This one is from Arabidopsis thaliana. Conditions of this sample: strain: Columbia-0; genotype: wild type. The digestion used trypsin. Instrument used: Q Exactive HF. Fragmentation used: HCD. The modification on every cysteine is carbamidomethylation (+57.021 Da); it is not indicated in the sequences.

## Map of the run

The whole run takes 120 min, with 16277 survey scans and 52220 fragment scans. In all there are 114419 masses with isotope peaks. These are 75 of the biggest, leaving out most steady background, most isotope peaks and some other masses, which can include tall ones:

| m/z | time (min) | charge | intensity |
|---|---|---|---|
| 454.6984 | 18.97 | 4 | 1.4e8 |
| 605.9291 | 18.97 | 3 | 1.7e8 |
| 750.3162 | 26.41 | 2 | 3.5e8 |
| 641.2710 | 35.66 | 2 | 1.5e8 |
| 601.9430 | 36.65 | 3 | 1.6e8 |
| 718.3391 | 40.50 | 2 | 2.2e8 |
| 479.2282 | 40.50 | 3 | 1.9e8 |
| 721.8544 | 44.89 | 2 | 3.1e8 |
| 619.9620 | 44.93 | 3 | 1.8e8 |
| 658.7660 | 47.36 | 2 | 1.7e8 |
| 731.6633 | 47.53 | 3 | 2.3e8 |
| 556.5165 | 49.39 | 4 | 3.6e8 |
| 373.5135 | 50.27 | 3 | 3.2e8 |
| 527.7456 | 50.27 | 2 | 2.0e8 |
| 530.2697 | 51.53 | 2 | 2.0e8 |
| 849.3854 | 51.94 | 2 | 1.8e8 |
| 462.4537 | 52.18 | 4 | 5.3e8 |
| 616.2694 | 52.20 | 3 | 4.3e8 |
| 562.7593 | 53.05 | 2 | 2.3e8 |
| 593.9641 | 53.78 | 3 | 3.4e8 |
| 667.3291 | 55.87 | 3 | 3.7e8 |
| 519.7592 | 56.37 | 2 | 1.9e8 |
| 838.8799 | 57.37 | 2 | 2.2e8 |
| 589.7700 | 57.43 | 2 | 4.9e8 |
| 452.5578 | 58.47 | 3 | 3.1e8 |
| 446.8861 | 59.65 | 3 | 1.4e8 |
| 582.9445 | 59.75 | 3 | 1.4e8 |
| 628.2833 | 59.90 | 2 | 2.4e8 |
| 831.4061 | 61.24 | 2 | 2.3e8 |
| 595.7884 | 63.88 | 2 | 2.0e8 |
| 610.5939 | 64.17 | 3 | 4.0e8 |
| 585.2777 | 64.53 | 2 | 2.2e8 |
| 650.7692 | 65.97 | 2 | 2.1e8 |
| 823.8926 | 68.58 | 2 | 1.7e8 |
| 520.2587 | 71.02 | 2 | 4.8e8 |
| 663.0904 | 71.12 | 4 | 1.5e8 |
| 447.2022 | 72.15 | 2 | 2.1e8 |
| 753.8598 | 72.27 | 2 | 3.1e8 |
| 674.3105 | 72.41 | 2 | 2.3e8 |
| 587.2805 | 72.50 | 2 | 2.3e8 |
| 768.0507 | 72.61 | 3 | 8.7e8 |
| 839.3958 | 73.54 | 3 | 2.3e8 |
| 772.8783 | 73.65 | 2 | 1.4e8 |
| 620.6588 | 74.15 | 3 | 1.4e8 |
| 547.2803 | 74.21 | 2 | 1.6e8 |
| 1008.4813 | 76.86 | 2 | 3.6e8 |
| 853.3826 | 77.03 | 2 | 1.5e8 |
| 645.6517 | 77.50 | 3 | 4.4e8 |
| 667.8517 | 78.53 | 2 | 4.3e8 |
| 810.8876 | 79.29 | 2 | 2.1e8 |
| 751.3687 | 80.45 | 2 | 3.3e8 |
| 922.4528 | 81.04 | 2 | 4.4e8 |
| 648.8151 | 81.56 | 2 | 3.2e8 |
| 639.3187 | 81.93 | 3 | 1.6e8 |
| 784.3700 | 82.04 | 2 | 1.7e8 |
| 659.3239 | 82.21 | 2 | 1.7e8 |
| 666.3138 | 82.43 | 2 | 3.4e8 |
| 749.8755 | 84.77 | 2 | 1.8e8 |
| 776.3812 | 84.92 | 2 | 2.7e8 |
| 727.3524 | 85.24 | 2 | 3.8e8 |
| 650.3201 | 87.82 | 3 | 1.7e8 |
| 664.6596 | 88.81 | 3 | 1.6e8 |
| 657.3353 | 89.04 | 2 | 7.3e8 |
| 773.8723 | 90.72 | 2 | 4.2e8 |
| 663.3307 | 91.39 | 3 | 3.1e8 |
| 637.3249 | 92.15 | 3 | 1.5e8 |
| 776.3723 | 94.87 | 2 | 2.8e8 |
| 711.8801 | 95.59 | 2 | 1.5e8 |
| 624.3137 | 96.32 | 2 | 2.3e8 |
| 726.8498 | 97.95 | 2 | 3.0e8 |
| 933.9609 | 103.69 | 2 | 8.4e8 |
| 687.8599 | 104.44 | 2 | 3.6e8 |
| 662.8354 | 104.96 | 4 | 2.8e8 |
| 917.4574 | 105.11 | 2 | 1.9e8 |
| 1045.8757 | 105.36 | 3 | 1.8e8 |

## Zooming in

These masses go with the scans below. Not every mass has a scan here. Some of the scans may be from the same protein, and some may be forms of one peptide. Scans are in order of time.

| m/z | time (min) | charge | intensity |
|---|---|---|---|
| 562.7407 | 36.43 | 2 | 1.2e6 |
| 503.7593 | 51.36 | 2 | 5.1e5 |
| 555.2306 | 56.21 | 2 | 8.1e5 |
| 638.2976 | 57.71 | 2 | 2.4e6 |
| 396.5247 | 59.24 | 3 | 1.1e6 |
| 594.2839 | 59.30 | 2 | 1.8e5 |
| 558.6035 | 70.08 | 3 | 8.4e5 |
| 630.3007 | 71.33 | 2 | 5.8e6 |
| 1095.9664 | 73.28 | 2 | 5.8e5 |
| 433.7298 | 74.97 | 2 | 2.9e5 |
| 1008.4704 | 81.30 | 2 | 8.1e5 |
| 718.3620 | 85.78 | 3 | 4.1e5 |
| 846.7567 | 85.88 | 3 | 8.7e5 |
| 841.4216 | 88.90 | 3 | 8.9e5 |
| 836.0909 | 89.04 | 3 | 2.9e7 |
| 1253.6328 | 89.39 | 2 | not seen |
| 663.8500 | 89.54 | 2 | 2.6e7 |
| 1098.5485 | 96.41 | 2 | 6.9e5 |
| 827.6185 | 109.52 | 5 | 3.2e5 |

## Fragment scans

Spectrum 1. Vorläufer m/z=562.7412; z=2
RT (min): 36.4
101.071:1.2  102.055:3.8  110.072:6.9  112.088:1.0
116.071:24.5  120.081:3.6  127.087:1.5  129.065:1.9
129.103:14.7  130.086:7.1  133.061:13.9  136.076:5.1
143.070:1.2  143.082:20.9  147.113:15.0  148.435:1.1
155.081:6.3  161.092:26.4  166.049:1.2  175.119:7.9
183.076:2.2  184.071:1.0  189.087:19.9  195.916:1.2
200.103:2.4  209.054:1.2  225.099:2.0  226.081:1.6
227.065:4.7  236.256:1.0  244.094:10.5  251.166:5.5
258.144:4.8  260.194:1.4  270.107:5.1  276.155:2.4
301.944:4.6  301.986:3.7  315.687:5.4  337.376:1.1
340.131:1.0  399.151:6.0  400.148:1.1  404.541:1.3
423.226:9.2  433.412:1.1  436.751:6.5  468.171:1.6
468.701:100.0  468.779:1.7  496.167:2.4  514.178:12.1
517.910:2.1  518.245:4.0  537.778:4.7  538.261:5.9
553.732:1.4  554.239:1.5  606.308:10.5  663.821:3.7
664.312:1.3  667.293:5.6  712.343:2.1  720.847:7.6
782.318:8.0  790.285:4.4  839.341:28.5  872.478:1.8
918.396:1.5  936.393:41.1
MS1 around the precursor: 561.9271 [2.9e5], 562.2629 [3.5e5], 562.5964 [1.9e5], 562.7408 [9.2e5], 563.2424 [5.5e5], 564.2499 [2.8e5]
Matched peaks: imm(E) at 102.055, imm(F) at 120.081, internal PG-CO at 127.087, y1-H2O at 129.103, y1-NH3 at 130.086, y1 at 147.113, internal PG at 155.081, a2 at 161.092, b2 at 189.087, a3 at 258.144, internal PGD at 270.107, y2 at 276.155, internal PGDE at 399.151, y3 at 423.226, y8²⁺ at 468.701, internal PGDED at 514.178, p-H2O²⁺ at 553.732, p-H2O²⁺ isotope at 554.239, y5 at 667.293, y6 at 782.318, y7 at 839.341, y8 at 936.393
Best candidate: STPGDEDFEK 0.99
From: Myrosinase 1 (TGG1, P37702)

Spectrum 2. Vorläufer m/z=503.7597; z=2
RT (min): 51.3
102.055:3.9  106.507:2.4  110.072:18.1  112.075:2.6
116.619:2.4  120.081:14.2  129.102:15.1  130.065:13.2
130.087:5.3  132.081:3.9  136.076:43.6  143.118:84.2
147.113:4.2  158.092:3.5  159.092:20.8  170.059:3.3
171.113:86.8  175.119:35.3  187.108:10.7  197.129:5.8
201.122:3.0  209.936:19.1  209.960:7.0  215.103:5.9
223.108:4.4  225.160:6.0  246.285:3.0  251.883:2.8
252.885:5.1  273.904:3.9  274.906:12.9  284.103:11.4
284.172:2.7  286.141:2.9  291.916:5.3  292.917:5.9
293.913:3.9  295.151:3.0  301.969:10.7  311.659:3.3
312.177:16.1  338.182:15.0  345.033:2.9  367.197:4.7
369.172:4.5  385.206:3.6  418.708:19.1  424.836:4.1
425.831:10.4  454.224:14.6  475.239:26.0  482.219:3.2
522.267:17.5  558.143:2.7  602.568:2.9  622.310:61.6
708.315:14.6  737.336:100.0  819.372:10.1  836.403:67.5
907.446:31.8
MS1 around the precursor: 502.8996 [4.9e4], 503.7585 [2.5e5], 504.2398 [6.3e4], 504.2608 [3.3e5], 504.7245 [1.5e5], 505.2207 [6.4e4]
Matched peaks: imm(H) at 110.072, imm(F) at 120.081, imm(Y) at 136.076, a2 at 143.118, y1-NH3 at 158.092, b2 at 171.113, y1 at 175.119, internal VD-CO at 187.108, internal VD at 215.103, y2-NH3 at 295.151, y4²⁺ at 311.659, y2 at 312.177, b4-H2O at 367.197, y5²⁺ at 369.172, b4 at 385.206, y6²⁺ at 418.708, y4 at 622.310, y5 at 737.336, y6-NH3 at 819.372, y6 at 836.403
Best candidate: GLVDYFHR 0.98
From: At2g35280-like TPR domain-containing protein (At1g74875, A0A654EQL9)

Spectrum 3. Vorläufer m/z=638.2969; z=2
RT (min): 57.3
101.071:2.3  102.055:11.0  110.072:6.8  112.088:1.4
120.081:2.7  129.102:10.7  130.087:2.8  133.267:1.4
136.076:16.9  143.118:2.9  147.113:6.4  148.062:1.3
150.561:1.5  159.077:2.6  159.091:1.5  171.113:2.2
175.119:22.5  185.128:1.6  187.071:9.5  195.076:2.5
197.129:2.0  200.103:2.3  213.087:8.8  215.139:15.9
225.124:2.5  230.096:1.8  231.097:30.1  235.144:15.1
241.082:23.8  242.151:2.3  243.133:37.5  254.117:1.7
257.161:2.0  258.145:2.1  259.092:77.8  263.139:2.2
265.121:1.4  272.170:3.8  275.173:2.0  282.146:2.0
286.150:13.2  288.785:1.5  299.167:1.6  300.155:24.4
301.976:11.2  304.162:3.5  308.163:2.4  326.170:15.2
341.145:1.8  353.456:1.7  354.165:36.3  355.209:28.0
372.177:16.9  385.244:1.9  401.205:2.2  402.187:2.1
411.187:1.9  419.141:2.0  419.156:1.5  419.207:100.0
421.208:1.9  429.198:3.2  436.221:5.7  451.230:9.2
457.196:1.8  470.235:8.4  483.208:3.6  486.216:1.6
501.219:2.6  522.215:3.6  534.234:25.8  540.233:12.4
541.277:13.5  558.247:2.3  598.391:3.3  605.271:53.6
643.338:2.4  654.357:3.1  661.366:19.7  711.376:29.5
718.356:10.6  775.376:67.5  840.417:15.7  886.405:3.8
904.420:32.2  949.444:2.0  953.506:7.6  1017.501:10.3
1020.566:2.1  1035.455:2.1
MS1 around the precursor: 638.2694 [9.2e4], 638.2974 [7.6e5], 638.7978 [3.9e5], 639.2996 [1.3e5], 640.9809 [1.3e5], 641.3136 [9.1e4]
Matched peaks: a1 at 102.055, imm(R-NH3) at 112.088, internal GL-CO at 143.118, internal EG-CO at 159.077, internal GL at 171.113, y1 at 175.119, internal LA at 185.128, internal EG at 187.071, internal DP at 213.087, internal EL-CO at 215.139, internal EL-H2O at 225.124, a2 at 231.097, b2-H2O at 241.082, internal GLA at 242.151, internal EL at 243.133, b2 at 259.092, internal LEG-H2O at 282.146, internal LEG at 300.155, b3-H2O at 354.165, y3-CH4SO at 355.209, b3 at 372.177, y3 at 419.207, internal ELEG at 429.198, y4-CH4SO at 470.235, b4-H2O at 483.208, b4 at 501.219, y4 at 534.234, b5-H2O at 540.233, y5-CH4SO at 541.277, y5 at 605.271, y6-CH4SO at 654.357, y7-CH4SO at 711.376, y6 at 718.356, y7 at 775.376, y8-CH4SO at 840.417, y8-H2O at 886.405, y8 at 904.420, y9-CH4SO at 953.506, y9 at 1017.501
Best candidate: EELEGLADPM[Oxidation]R 0.99
From: hypothetical protein (AXX17_At3g09680, A0A384LIF9)

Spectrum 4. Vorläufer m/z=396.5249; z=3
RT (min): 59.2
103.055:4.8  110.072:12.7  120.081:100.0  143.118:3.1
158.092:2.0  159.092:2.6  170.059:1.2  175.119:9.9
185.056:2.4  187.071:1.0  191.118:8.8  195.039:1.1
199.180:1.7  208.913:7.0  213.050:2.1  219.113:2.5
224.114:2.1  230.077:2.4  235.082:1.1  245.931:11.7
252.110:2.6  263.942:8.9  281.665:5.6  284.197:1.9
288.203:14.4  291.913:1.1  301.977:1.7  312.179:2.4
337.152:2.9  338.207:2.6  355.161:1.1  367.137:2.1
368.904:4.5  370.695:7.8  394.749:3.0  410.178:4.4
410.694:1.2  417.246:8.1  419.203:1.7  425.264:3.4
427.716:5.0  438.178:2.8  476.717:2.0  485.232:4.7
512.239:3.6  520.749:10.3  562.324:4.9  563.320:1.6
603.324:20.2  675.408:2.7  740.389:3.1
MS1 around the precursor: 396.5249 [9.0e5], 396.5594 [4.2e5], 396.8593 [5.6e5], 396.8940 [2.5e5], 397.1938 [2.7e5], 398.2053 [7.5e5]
Matched peaks: imm(H) at 110.072, imm(F) at 120.081, y1-NH3 at 158.092, imm(W) at 159.092, y1 at 175.119, internal AD at 187.071, a2 at 191.118, b2 at 219.113, internal NH-CO at 224.114, internal DN at 230.077, internal NH at 252.110, y2 at 288.203, internal DNH at 367.137, y5²⁺ at 370.695, y3 at 417.246, y6-NH3²⁺ at 419.203, y6²⁺ at 427.716, y7-NH3²⁺ at 476.717, y7²⁺ at 485.232, y8-NH3²⁺ at 512.239, y8²⁺ at 520.749, y4 at 603.324, y5 at 740.389
Best candidate: FADNHWELR 0.99
From: Transcription initiation factor TFIID subunit 6 (TAF6, Q9MAU3)

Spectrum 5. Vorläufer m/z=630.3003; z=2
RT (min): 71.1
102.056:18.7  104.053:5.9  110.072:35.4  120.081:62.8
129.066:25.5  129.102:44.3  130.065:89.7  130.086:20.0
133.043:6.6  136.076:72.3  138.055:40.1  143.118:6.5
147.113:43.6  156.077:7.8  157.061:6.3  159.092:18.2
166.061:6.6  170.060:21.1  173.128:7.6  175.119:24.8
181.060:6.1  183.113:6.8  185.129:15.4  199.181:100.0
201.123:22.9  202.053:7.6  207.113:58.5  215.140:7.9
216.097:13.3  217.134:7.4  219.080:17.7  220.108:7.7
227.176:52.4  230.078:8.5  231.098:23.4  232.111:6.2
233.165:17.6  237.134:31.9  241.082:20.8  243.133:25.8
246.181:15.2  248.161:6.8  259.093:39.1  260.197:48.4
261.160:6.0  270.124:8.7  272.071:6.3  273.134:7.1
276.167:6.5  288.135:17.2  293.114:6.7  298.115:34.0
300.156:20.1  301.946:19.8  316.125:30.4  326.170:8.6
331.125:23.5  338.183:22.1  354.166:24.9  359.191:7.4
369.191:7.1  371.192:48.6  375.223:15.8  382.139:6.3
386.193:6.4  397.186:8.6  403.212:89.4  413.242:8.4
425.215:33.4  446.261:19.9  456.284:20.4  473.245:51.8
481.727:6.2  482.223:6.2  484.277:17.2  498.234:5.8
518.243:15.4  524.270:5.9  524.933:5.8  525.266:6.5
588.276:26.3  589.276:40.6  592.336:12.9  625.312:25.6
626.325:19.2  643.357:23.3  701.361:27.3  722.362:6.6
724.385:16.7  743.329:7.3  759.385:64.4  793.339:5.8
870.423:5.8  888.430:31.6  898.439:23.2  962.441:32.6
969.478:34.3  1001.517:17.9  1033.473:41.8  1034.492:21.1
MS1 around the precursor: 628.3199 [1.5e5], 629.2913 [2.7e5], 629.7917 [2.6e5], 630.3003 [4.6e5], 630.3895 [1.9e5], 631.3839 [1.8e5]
Compared with scan 3, the neutral mass is about 15.99 Da lighter. Recurring here: scan 3's b2 and y1. Moved by the same mass: that scan's y3 to 403.212, y4 to 518.243, y5 to 589.276, y7 to 759.385, y8 to 888.430.
Matched peaks: a1 at 102.056, imm(M) at 104.053, y1 at 175.119, a2 at 231.098, b2-H2O at 241.082, b2 at 259.093, internal LEG at 300.156, b3-H2O at 354.166, y7-H2O²⁺ at 371.192, y3-NH3 at 386.193, y3 at 403.212, internal LEGL at 413.242, y4 at 518.243, y5 at 589.276, y7 at 759.385, y8-H2O at 870.423, y8 at 888.430, y9 at 1001.517
Best candidate: EELEGLADPMR 0.99
From: hypothetical protein (AXX17_At3g09680, A0A384LIF9)
Looks chimeric with: LLANM[Oxidation]LYSYR (2+), giving b2 at 227.176, y2 at 338.183, y3 at 425.215, y4 at 588.276, y5 at 701.361, y7 at 962.441

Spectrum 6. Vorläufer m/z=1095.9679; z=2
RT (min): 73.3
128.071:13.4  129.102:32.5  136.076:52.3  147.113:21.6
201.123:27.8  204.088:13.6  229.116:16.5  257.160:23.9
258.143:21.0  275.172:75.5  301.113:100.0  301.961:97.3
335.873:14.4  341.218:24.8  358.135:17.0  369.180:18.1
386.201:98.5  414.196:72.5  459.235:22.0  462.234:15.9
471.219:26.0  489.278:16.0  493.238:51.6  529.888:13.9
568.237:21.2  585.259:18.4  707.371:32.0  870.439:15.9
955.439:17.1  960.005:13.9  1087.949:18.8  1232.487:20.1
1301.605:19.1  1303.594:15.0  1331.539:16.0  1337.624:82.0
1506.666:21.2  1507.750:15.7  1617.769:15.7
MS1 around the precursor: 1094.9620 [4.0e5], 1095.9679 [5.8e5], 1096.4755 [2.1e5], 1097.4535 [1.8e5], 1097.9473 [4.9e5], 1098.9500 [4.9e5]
Matched peaks: y1-H2O at 129.102, imm(Y) at 136.076, y1 at 147.113, internal DL-CO at 201.123, internal DL at 229.116, y2-H2O at 257.160, y2-NH3 at 258.143, y2 at 275.172, b4 at 301.113, a5 at 386.201, b5 at 414.196, b6 at 471.219, y3 at 493.238, b7-NH3 at 568.237, b7 at 585.259, y5 at 707.371, y6 at 870.439
Best candidate: GGADLGNGDTTCDSYTLW[Dioxidation]QK 0.40
From: Myrosinase 1 (TGG1, P37702), if the peptide is right

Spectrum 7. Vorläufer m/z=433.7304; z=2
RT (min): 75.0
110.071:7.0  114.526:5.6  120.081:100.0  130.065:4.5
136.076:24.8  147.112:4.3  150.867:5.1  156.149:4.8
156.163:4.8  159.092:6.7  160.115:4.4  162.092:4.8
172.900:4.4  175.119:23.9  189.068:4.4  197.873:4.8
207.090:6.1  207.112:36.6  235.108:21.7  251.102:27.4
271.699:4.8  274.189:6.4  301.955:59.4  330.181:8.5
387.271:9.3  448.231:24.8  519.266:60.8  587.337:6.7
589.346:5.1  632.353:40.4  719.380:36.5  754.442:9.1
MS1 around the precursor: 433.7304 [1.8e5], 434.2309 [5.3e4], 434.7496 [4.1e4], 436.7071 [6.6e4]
Matched peaks: imm(F) at 120.081, imm(W) at 159.092, y1 at 175.119, a2 at 207.112, b2 at 235.108, b3-H2O at 330.181, y3 at 448.231, y4 at 519.266, y5 at 632.353, y6 at 719.380
Best candidate: FSIAWSR 0.65; or FSLAWSR 0.25
From: Myrosinase 1 (TGG1, P37702) (or a close relative)

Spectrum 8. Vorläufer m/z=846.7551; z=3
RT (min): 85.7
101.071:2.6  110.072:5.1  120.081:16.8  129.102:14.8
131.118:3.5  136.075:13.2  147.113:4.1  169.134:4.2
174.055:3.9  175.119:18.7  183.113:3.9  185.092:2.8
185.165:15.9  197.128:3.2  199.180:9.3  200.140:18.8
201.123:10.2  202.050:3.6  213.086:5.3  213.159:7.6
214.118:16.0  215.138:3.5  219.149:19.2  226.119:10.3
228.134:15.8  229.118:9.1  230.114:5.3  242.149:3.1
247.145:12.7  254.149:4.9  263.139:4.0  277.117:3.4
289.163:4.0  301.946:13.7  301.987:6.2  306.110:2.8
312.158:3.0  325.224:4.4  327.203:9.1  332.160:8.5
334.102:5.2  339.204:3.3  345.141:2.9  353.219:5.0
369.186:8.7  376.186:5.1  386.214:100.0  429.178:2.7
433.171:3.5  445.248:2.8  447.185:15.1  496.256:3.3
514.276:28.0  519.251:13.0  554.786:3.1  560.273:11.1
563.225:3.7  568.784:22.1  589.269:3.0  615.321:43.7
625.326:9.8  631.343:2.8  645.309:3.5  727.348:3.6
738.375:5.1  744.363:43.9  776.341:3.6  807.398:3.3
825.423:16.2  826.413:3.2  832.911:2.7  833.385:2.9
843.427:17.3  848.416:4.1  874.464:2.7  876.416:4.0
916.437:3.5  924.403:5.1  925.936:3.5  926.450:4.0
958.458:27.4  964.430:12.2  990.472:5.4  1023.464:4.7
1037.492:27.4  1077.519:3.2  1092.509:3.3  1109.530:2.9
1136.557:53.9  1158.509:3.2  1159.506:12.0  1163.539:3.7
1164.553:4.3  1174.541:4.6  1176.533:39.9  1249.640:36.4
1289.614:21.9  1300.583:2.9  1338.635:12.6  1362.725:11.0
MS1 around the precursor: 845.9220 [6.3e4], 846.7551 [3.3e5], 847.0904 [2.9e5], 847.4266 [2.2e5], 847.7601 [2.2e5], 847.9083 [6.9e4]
Matched peaks: imm(Q) at 101.071, imm(H) at 110.072, y1 at 175.119, internal SP at 185.092, a2 at 185.165, internal VE-CO at 201.123, internal PD at 213.086, b2 at 213.159, internal QP at 226.119, internal VE at 229.118, internal TQ at 230.114, y2 at 289.163, internal W[Dioxidation]D-CO at 306.110, internal PDV at 312.158, internal IW[Dioxidation] at 332.160, internal W[Dioxidation]D at 334.102, y3-NH3 at 369.186, y3 at 386.214, internal W[Dioxidation]DV at 433.171, internal LIW[Dioxidation] at 445.248, internal IW[Dioxidation]D at 447.185, y4 at 514.276, b10²⁺ at 519.251, internal LIW[Dioxidation]D at 560.273, b11²⁺ at 568.784, y5 at 615.321, b12²⁺ at 625.326, y10²⁺ at 645.309, y6-NH3 at 727.348, b7 at 738.375, y6 at 744.363, b8-H2O at 807.398, b8 at 825.423, y7-NH3 at 826.413, y7 at 843.427, b15²⁺ at 848.416, y8 at 958.458, b10 at 1037.492, y18²⁺ at 1077.519, b11 at 1136.557, y9-H2O at 1158.509, y9-NH3 at 1159.506, y20²⁺ at 1163.539, y9 at 1176.533, b12 at 1249.640, y10 at 1289.614, b13 at 1362.725
Best candidate: IVATHTDSPDVLIW[Dioxidation]DVETQPNR 0.90
From: WD-40 repeat-containing protein MSI4 (MSI4, O22607)

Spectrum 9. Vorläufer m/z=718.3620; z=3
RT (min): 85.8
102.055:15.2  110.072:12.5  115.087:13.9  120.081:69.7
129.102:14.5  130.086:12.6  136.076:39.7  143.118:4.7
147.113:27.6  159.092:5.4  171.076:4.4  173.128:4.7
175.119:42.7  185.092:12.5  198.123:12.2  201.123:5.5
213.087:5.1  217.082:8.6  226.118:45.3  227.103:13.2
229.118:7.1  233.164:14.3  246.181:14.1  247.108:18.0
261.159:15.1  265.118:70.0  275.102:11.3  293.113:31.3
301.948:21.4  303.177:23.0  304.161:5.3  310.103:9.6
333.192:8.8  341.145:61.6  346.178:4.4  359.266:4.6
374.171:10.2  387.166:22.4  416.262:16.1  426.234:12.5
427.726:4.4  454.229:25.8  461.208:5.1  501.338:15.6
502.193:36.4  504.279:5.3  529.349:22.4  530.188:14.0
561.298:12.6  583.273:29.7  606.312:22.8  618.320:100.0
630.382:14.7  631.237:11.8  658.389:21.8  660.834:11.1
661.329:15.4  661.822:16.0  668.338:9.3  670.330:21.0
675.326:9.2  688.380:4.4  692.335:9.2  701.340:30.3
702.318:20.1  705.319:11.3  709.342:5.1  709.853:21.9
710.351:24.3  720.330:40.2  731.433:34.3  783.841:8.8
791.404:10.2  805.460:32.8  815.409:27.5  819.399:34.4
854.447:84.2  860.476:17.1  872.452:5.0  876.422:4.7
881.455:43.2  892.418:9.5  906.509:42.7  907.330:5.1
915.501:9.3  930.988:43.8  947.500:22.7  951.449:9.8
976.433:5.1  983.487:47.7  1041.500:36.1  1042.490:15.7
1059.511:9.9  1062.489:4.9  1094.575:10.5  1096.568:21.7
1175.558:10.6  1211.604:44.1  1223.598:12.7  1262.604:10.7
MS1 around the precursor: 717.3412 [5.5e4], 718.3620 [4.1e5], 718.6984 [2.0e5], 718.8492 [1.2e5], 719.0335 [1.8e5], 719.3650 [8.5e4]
Matched peaks: a1 at 102.055, imm(F) at 120.081, y1-H2O at 129.102, y1-NH3 at 130.086, imm(Y) at 136.076, y1 at 147.113, y2 at 246.181, a2 at 265.118, b2-H2O at 275.102, b2 at 293.113, y3 at 359.266, b3-H2O at 374.171, y5 at 501.338, y6 at 630.382, y12²⁺ at 660.834, a6 at 692.335, b6-H2O at 702.318, b6 at 720.330, y7 at 731.433, b7-H2O at 815.409, y8 at 860.476, y16-H2O²⁺ at 872.452, y16²⁺ at 881.455, y17²⁺ at 930.988, y9 at 947.500, b9-H2O at 1041.500, b9-NH3 at 1042.490, b9 at 1059.511, y10 at 1094.575
Best candidate: EYVGDRLPEFSETEAALVK 0.99
From: Myrosinase 1 (TGG1, P37702)

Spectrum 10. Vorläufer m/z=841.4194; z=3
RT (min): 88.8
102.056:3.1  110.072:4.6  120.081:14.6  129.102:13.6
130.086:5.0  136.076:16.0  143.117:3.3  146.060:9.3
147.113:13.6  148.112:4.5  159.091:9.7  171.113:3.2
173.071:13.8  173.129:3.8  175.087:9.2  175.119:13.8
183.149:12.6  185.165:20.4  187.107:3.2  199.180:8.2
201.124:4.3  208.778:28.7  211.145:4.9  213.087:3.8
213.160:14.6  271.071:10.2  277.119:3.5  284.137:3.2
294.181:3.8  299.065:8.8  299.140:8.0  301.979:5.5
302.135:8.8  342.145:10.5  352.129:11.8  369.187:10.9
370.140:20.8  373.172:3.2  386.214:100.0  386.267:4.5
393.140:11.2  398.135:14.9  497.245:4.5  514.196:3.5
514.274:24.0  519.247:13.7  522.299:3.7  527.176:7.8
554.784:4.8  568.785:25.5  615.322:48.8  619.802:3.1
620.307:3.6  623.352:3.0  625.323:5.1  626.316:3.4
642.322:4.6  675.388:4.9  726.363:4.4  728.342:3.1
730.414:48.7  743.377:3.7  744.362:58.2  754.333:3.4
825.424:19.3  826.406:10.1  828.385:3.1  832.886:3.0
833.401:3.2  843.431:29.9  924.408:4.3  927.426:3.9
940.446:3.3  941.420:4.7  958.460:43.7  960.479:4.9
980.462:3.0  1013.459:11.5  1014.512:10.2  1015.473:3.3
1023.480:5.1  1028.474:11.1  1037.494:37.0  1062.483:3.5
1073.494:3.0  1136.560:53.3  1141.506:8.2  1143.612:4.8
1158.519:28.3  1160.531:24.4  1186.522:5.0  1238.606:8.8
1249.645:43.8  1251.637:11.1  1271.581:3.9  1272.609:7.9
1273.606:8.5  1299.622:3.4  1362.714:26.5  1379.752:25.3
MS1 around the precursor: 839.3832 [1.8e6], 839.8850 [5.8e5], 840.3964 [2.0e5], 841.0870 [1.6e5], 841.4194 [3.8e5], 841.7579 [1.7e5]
Against scan 8, the neutral mass is about 16.01 Da lighter. Recurring here: that scan's b13, y1, y3, y4, y5, y6, y7 and y8. Shifted by that mass: that scan's y9 to 1160.531, y10 to 1273.606.
Matched peaks: imm(E) at 102.056, imm(H) at 110.072, internal VA-CO at 143.117, imm(W) at 159.091, internal VA at 171.113, y1 at 175.119, a2 at 185.165, internal PD at 213.087, b2 at 213.160, y3-NH3 at 369.187, y3 at 386.214, y4-NH3 at 497.245, y4 at 514.274, b10²⁺ at 519.247, b5 at 522.299, b11²⁺ at 568.785, y5 at 615.322, b6 at 623.352, b12²⁺ at 625.323, y6-H2O at 726.363, y12²⁺ at 743.377, y6 at 744.362, y7-NH3 at 826.406, y7 at 843.431, y8-H2O at 940.446, y8-NH3 at 941.420, y8 at 958.460, b10 at 1037.494, b11 at 1136.560, y9 at 1160.531, b12 at 1249.645, y10 at 1273.606, b13 at 1362.714
Best candidate: IVATHTDSPDVLIW[Oxidation]DVETQPNR 0.90
From: WD-40 repeat-containing protein MSI4 (MSI4, O22607)

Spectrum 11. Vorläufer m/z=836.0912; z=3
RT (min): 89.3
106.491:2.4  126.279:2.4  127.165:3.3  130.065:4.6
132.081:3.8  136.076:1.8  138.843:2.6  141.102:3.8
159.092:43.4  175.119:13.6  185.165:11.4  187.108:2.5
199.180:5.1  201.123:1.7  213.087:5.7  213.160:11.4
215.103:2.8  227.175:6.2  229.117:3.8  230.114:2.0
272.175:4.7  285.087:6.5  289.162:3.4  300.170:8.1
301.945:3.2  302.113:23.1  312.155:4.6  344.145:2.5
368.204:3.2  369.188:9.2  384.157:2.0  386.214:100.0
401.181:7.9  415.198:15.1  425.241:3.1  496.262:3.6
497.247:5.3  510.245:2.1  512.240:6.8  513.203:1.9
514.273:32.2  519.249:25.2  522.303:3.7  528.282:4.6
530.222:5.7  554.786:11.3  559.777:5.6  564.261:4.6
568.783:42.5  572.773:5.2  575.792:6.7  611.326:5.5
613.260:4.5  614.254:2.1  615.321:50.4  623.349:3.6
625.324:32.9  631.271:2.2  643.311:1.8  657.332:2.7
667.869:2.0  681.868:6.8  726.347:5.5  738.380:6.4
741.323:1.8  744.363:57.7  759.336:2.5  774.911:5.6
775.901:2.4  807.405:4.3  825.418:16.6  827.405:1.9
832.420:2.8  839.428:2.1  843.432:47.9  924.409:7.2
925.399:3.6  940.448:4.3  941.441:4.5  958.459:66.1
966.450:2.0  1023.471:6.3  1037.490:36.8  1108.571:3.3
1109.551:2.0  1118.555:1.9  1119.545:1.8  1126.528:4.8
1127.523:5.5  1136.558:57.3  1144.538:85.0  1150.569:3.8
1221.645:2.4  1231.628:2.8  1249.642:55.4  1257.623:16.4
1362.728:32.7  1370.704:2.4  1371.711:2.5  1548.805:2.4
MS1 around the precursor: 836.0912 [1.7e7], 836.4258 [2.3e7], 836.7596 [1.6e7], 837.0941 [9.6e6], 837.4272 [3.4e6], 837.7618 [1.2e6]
Relative to scan 10, the neutral mass is about 15.98 Da lighter. Shared peaks include that scan's b13, y1, y3, y4, y5, y6, y7 and y8. Moved by the same mass: scan 10's y9 to 1144.538, y10 to 1257.623.
Matched peaks: imm(W) at 159.092, y1 at 175.119, a2 at 185.165, internal DV-CO at 187.108, internal LI-CO at 199.180, internal VE-CO at 201.123, internal PD at 213.087, b2 at 213.160, internal DV at 215.103, internal LI at 227.175, internal VE at 229.117, internal TQ at 230.114, internal IW-CO at 272.175, y2 at 289.162, internal IW at 300.170, internal WD at 302.113, internal PDV at 312.155, internal DVE at 344.145, y3-H2O at 368.204, y3-NH3 at 369.188, y3 at 386.214, internal WDV at 401.181, internal IWD at 415.198, internal PDVL at 425.241, y4-H2O at 496.262, y4-NH3 at 497.247, b10-H2O²⁺ at 510.245, y4 at 514.273, b10²⁺ at 519.249, b5 at 522.303, internal LIWD at 528.282, internal WDVE at 530.222, b11-H2O²⁺ at 559.777, y9-NH3²⁺ at 564.261, b11²⁺ at 568.783, y9²⁺ at 572.773, y5 at 615.321, b6 at 623.349, b12²⁺ at 625.324, b13²⁺ at 681.868, y6-H2O at 726.347, b7 at 738.380, y6 at 744.363, b14²⁺ at 774.911, b8-H2O at 807.405, b8 at 825.418, b15²⁺ at 832.420, y7 at 843.432, y8-H2O at 940.448, y8-NH3 at 941.441, y8 at 958.459, b10 at 1037.490, b20²⁺ at 1109.551, b11-H2O at 1118.555, y9-H2O at 1126.528, y9-H2O isotope at 1127.523, b11 at 1136.558, y9 at 1144.538, a12 at 1221.645, b12-H2O at 1231.628, b12 at 1249.642, y10 at 1257.623, b13 at 1362.728, y11 at 1370.704, y11 isotope at 1371.711, b14 at 1548.805
Best candidate: IVATHTDSPDVLIWDVETQPNR 0.99
From: WD-40 repeat-containing protein MSI4 (MSI4, O22607)

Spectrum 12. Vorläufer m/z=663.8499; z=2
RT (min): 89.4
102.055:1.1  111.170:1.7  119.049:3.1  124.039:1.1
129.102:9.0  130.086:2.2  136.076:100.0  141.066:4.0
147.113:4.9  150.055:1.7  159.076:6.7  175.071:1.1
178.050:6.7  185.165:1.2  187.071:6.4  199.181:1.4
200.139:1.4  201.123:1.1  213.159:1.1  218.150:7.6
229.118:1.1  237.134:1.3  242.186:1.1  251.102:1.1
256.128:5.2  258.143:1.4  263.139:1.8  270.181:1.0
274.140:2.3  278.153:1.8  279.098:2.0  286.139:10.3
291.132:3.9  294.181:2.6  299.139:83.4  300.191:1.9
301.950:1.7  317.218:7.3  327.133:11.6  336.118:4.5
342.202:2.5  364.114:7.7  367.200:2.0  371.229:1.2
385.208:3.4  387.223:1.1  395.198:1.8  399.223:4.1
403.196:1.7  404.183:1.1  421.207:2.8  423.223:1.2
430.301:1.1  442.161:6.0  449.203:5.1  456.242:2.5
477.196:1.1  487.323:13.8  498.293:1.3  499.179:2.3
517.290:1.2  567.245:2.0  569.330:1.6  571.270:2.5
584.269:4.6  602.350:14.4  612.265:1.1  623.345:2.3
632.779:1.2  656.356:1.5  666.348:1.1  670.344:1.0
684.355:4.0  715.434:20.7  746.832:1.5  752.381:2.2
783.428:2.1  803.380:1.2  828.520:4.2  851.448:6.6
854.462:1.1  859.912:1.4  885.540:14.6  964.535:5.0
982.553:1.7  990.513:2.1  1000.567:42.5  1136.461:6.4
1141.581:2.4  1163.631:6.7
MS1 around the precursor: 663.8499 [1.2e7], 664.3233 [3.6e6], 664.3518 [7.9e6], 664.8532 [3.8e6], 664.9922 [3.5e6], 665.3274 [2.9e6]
Matched peaks: y1-H2O at 129.102, y1-NH3 at 130.086, imm(Y) at 136.076, y1 at 147.113, internal LV-CO at 185.165, y2-H2O at 200.139, y2-NH3 at 201.123, internal LV at 213.159, y2 at 218.150, internal ID at 229.118, internal YN[Deamidated]-CO at 251.102, internal GLV at 270.181, internal YN[Deamidated] at 279.098, internal N[Deamidated]GL at 286.139, a2 at 299.139, y3-NH3 at 300.191, y3 at 317.218, b2 at 327.133, internal YN[Deamidated]G at 336.118, internal LID at 342.202, internal DGLV at 385.208, internal N[Deamidated]GLI at 399.223, y4 at 430.301, b3 at 442.161, internal YN[Deamidated]GL at 449.203, y5 at 487.323, b4 at 499.179, a5 at 584.269, y6 at 602.350, b5 at 612.265, y7 at 715.434, y8 at 828.520, y9 at 885.540, y10-H2O at 982.553, y10 at 1000.567, y11 at 1163.631
Best candidate: YYN[Deamidated]GLIDGLVAK 0.99
From: Myrosinase 1 (TGG1, P37702)

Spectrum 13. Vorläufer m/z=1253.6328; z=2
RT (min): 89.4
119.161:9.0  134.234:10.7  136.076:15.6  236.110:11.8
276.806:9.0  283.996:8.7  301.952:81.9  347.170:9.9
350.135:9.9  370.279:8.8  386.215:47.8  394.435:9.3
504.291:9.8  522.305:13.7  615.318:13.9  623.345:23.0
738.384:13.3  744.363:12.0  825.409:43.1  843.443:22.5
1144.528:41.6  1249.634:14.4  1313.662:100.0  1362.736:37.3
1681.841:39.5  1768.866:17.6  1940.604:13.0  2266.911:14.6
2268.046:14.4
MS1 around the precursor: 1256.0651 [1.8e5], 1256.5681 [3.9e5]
The same neutral mass as scan 11, in a different charge state and at about the same time. The peaks in common include scan 11's b8, b12, b13, y3, y5, y6, y7 and y9.
Matched peaks: y3 at 386.215, b5-H2O at 504.291, b5 at 522.305, y5 at 615.318, b6 at 623.345, b7 at 738.384, y6 at 744.363, b8 at 825.409, y7 at 843.443, y9 at 1144.528, b12 at 1249.634, b13 at 1362.736, y14 at 1681.841, y15 at 1768.866
Best candidate: IVATHTDSPDVLIWDVETQPNR 0.90
From: WD-40 repeat-containing protein MSI4 (MSI4, O22607)

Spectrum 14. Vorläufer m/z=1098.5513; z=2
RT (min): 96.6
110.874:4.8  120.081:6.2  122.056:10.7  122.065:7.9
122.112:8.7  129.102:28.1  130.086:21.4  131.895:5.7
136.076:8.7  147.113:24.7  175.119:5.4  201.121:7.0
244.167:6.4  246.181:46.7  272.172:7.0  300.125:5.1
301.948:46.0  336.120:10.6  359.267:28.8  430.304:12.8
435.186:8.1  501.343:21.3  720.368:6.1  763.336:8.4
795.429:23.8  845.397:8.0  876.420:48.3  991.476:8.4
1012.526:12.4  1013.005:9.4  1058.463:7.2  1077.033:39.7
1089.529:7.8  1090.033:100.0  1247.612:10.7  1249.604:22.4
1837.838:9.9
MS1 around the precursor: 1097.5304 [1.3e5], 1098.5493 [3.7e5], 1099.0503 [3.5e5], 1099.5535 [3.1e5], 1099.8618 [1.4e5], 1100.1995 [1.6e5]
Compared with scan 9, this peptide measures about 43.02 Da heavier. Shared peaks include scan 9's y1, y2, y3 and y5. Shifted by that mass: scan 9's b6 to 763.336.
Matched peaks: imm(F) at 120.081, y1-H2O at 129.102, y1-NH3 at 130.086, imm(Y) at 136.076, y1 at 147.113, y2 at 246.181, b2 at 336.120, y3 at 359.267, y4 at 430.304, b3 at 435.186, y5 at 501.343, b6 at 763.336, y14²⁺ at 795.429, b7 at 876.420, y18²⁺ at 1012.526, p-H2O²⁺ at 1089.529, p-NH3²⁺ at 1090.033, b10 at 1249.604, b16 at 1837.838
Best candidate: [Carbamyl]-EYVGDRLPEFSETEAALVK 0.85
From: Myrosinase 1 (TGG1, P37702)

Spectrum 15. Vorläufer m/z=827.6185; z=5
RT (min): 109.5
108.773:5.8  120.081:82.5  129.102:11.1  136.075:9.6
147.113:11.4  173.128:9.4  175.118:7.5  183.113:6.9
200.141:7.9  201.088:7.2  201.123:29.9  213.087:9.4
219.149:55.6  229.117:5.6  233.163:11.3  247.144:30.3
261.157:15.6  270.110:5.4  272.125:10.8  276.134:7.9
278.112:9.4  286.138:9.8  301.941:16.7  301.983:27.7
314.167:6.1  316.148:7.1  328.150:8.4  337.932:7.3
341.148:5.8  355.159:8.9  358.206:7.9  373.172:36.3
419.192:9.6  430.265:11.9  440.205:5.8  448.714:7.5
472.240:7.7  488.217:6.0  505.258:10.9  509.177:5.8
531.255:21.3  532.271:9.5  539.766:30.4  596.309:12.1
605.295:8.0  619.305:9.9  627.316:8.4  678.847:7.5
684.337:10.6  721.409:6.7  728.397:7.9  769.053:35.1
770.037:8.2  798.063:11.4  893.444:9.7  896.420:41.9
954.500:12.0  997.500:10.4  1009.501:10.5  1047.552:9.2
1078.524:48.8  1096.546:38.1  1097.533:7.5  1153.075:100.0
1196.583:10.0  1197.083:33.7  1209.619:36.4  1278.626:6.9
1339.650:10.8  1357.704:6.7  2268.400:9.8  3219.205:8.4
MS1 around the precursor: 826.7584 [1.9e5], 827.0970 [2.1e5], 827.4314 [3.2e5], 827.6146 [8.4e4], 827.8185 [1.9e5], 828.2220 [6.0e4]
Matched peaks: no ion series assigned
Best candidate: none found

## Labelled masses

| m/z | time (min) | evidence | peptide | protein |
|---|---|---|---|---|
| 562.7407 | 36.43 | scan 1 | STPGDEDFEK | TGG1 |
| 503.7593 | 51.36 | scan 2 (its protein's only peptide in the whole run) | GLVDYFHR | At2g35280-like TPR domain-containing protein (A0A654EQL9) (rests on one peptide) |
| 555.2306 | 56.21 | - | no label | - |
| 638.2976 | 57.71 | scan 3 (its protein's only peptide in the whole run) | EELEGLADPM[Oxidation]R | hypothetical protein (A0A384LIF9) (rests on one peptide) |
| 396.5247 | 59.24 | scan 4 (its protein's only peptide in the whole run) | FADNHWELR | TAF6 (rests on one peptide) |
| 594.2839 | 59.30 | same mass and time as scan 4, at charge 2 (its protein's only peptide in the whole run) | FADNHWELR | TAF6 (rests on one peptide) |
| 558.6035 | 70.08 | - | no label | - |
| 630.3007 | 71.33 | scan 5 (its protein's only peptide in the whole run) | EELEGLADPMR | hypothetical protein (A0A384LIF9) (rests on one peptide) |
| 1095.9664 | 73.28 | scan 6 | GGADLGNGDTTCDSYTLW[Dioxidation]QK (only a guess) | TGG1, if the peptide is right |
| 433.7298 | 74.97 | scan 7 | FSIAWSR (I or L uncertain) | TGG1 (or a close relative) |
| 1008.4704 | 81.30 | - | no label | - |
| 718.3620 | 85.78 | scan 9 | EYVGDRLPEFSETEAALVK | TGG1 |
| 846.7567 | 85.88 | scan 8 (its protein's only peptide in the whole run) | IVATHTDSPDVLIW[Dioxidation]DVETQPNR | MSI4 (rests on one peptide) |
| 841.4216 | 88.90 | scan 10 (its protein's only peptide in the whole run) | IVATHTDSPDVLIW[Oxidation]DVETQPNR | MSI4 (rests on one peptide) |
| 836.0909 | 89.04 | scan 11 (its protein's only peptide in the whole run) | IVATHTDSPDVLIWDVETQPNR | MSI4 (rests on one peptide) |
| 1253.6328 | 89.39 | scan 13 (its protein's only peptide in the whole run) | IVATHTDSPDVLIWDVETQPNR | MSI4 (rests on one peptide) |
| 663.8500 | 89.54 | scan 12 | YYN[Deamidated]GLIDGLVAK | TGG1 |
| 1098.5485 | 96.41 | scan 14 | [Carbamyl]-EYVGDRLPEFSETEAALVK | TGG1 |
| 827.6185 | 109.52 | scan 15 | no label | - |

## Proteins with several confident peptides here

- Scans 1, 7, 9, 12 and 14: 4 peptides of Myrosinase 1 (TGG1, P37702). These scans cover residues 114-120, 138-149, 319-337 and 424-433 of its 541 residues. 1 of the peptides could also come from a close relative. Scan 6 may belong here too.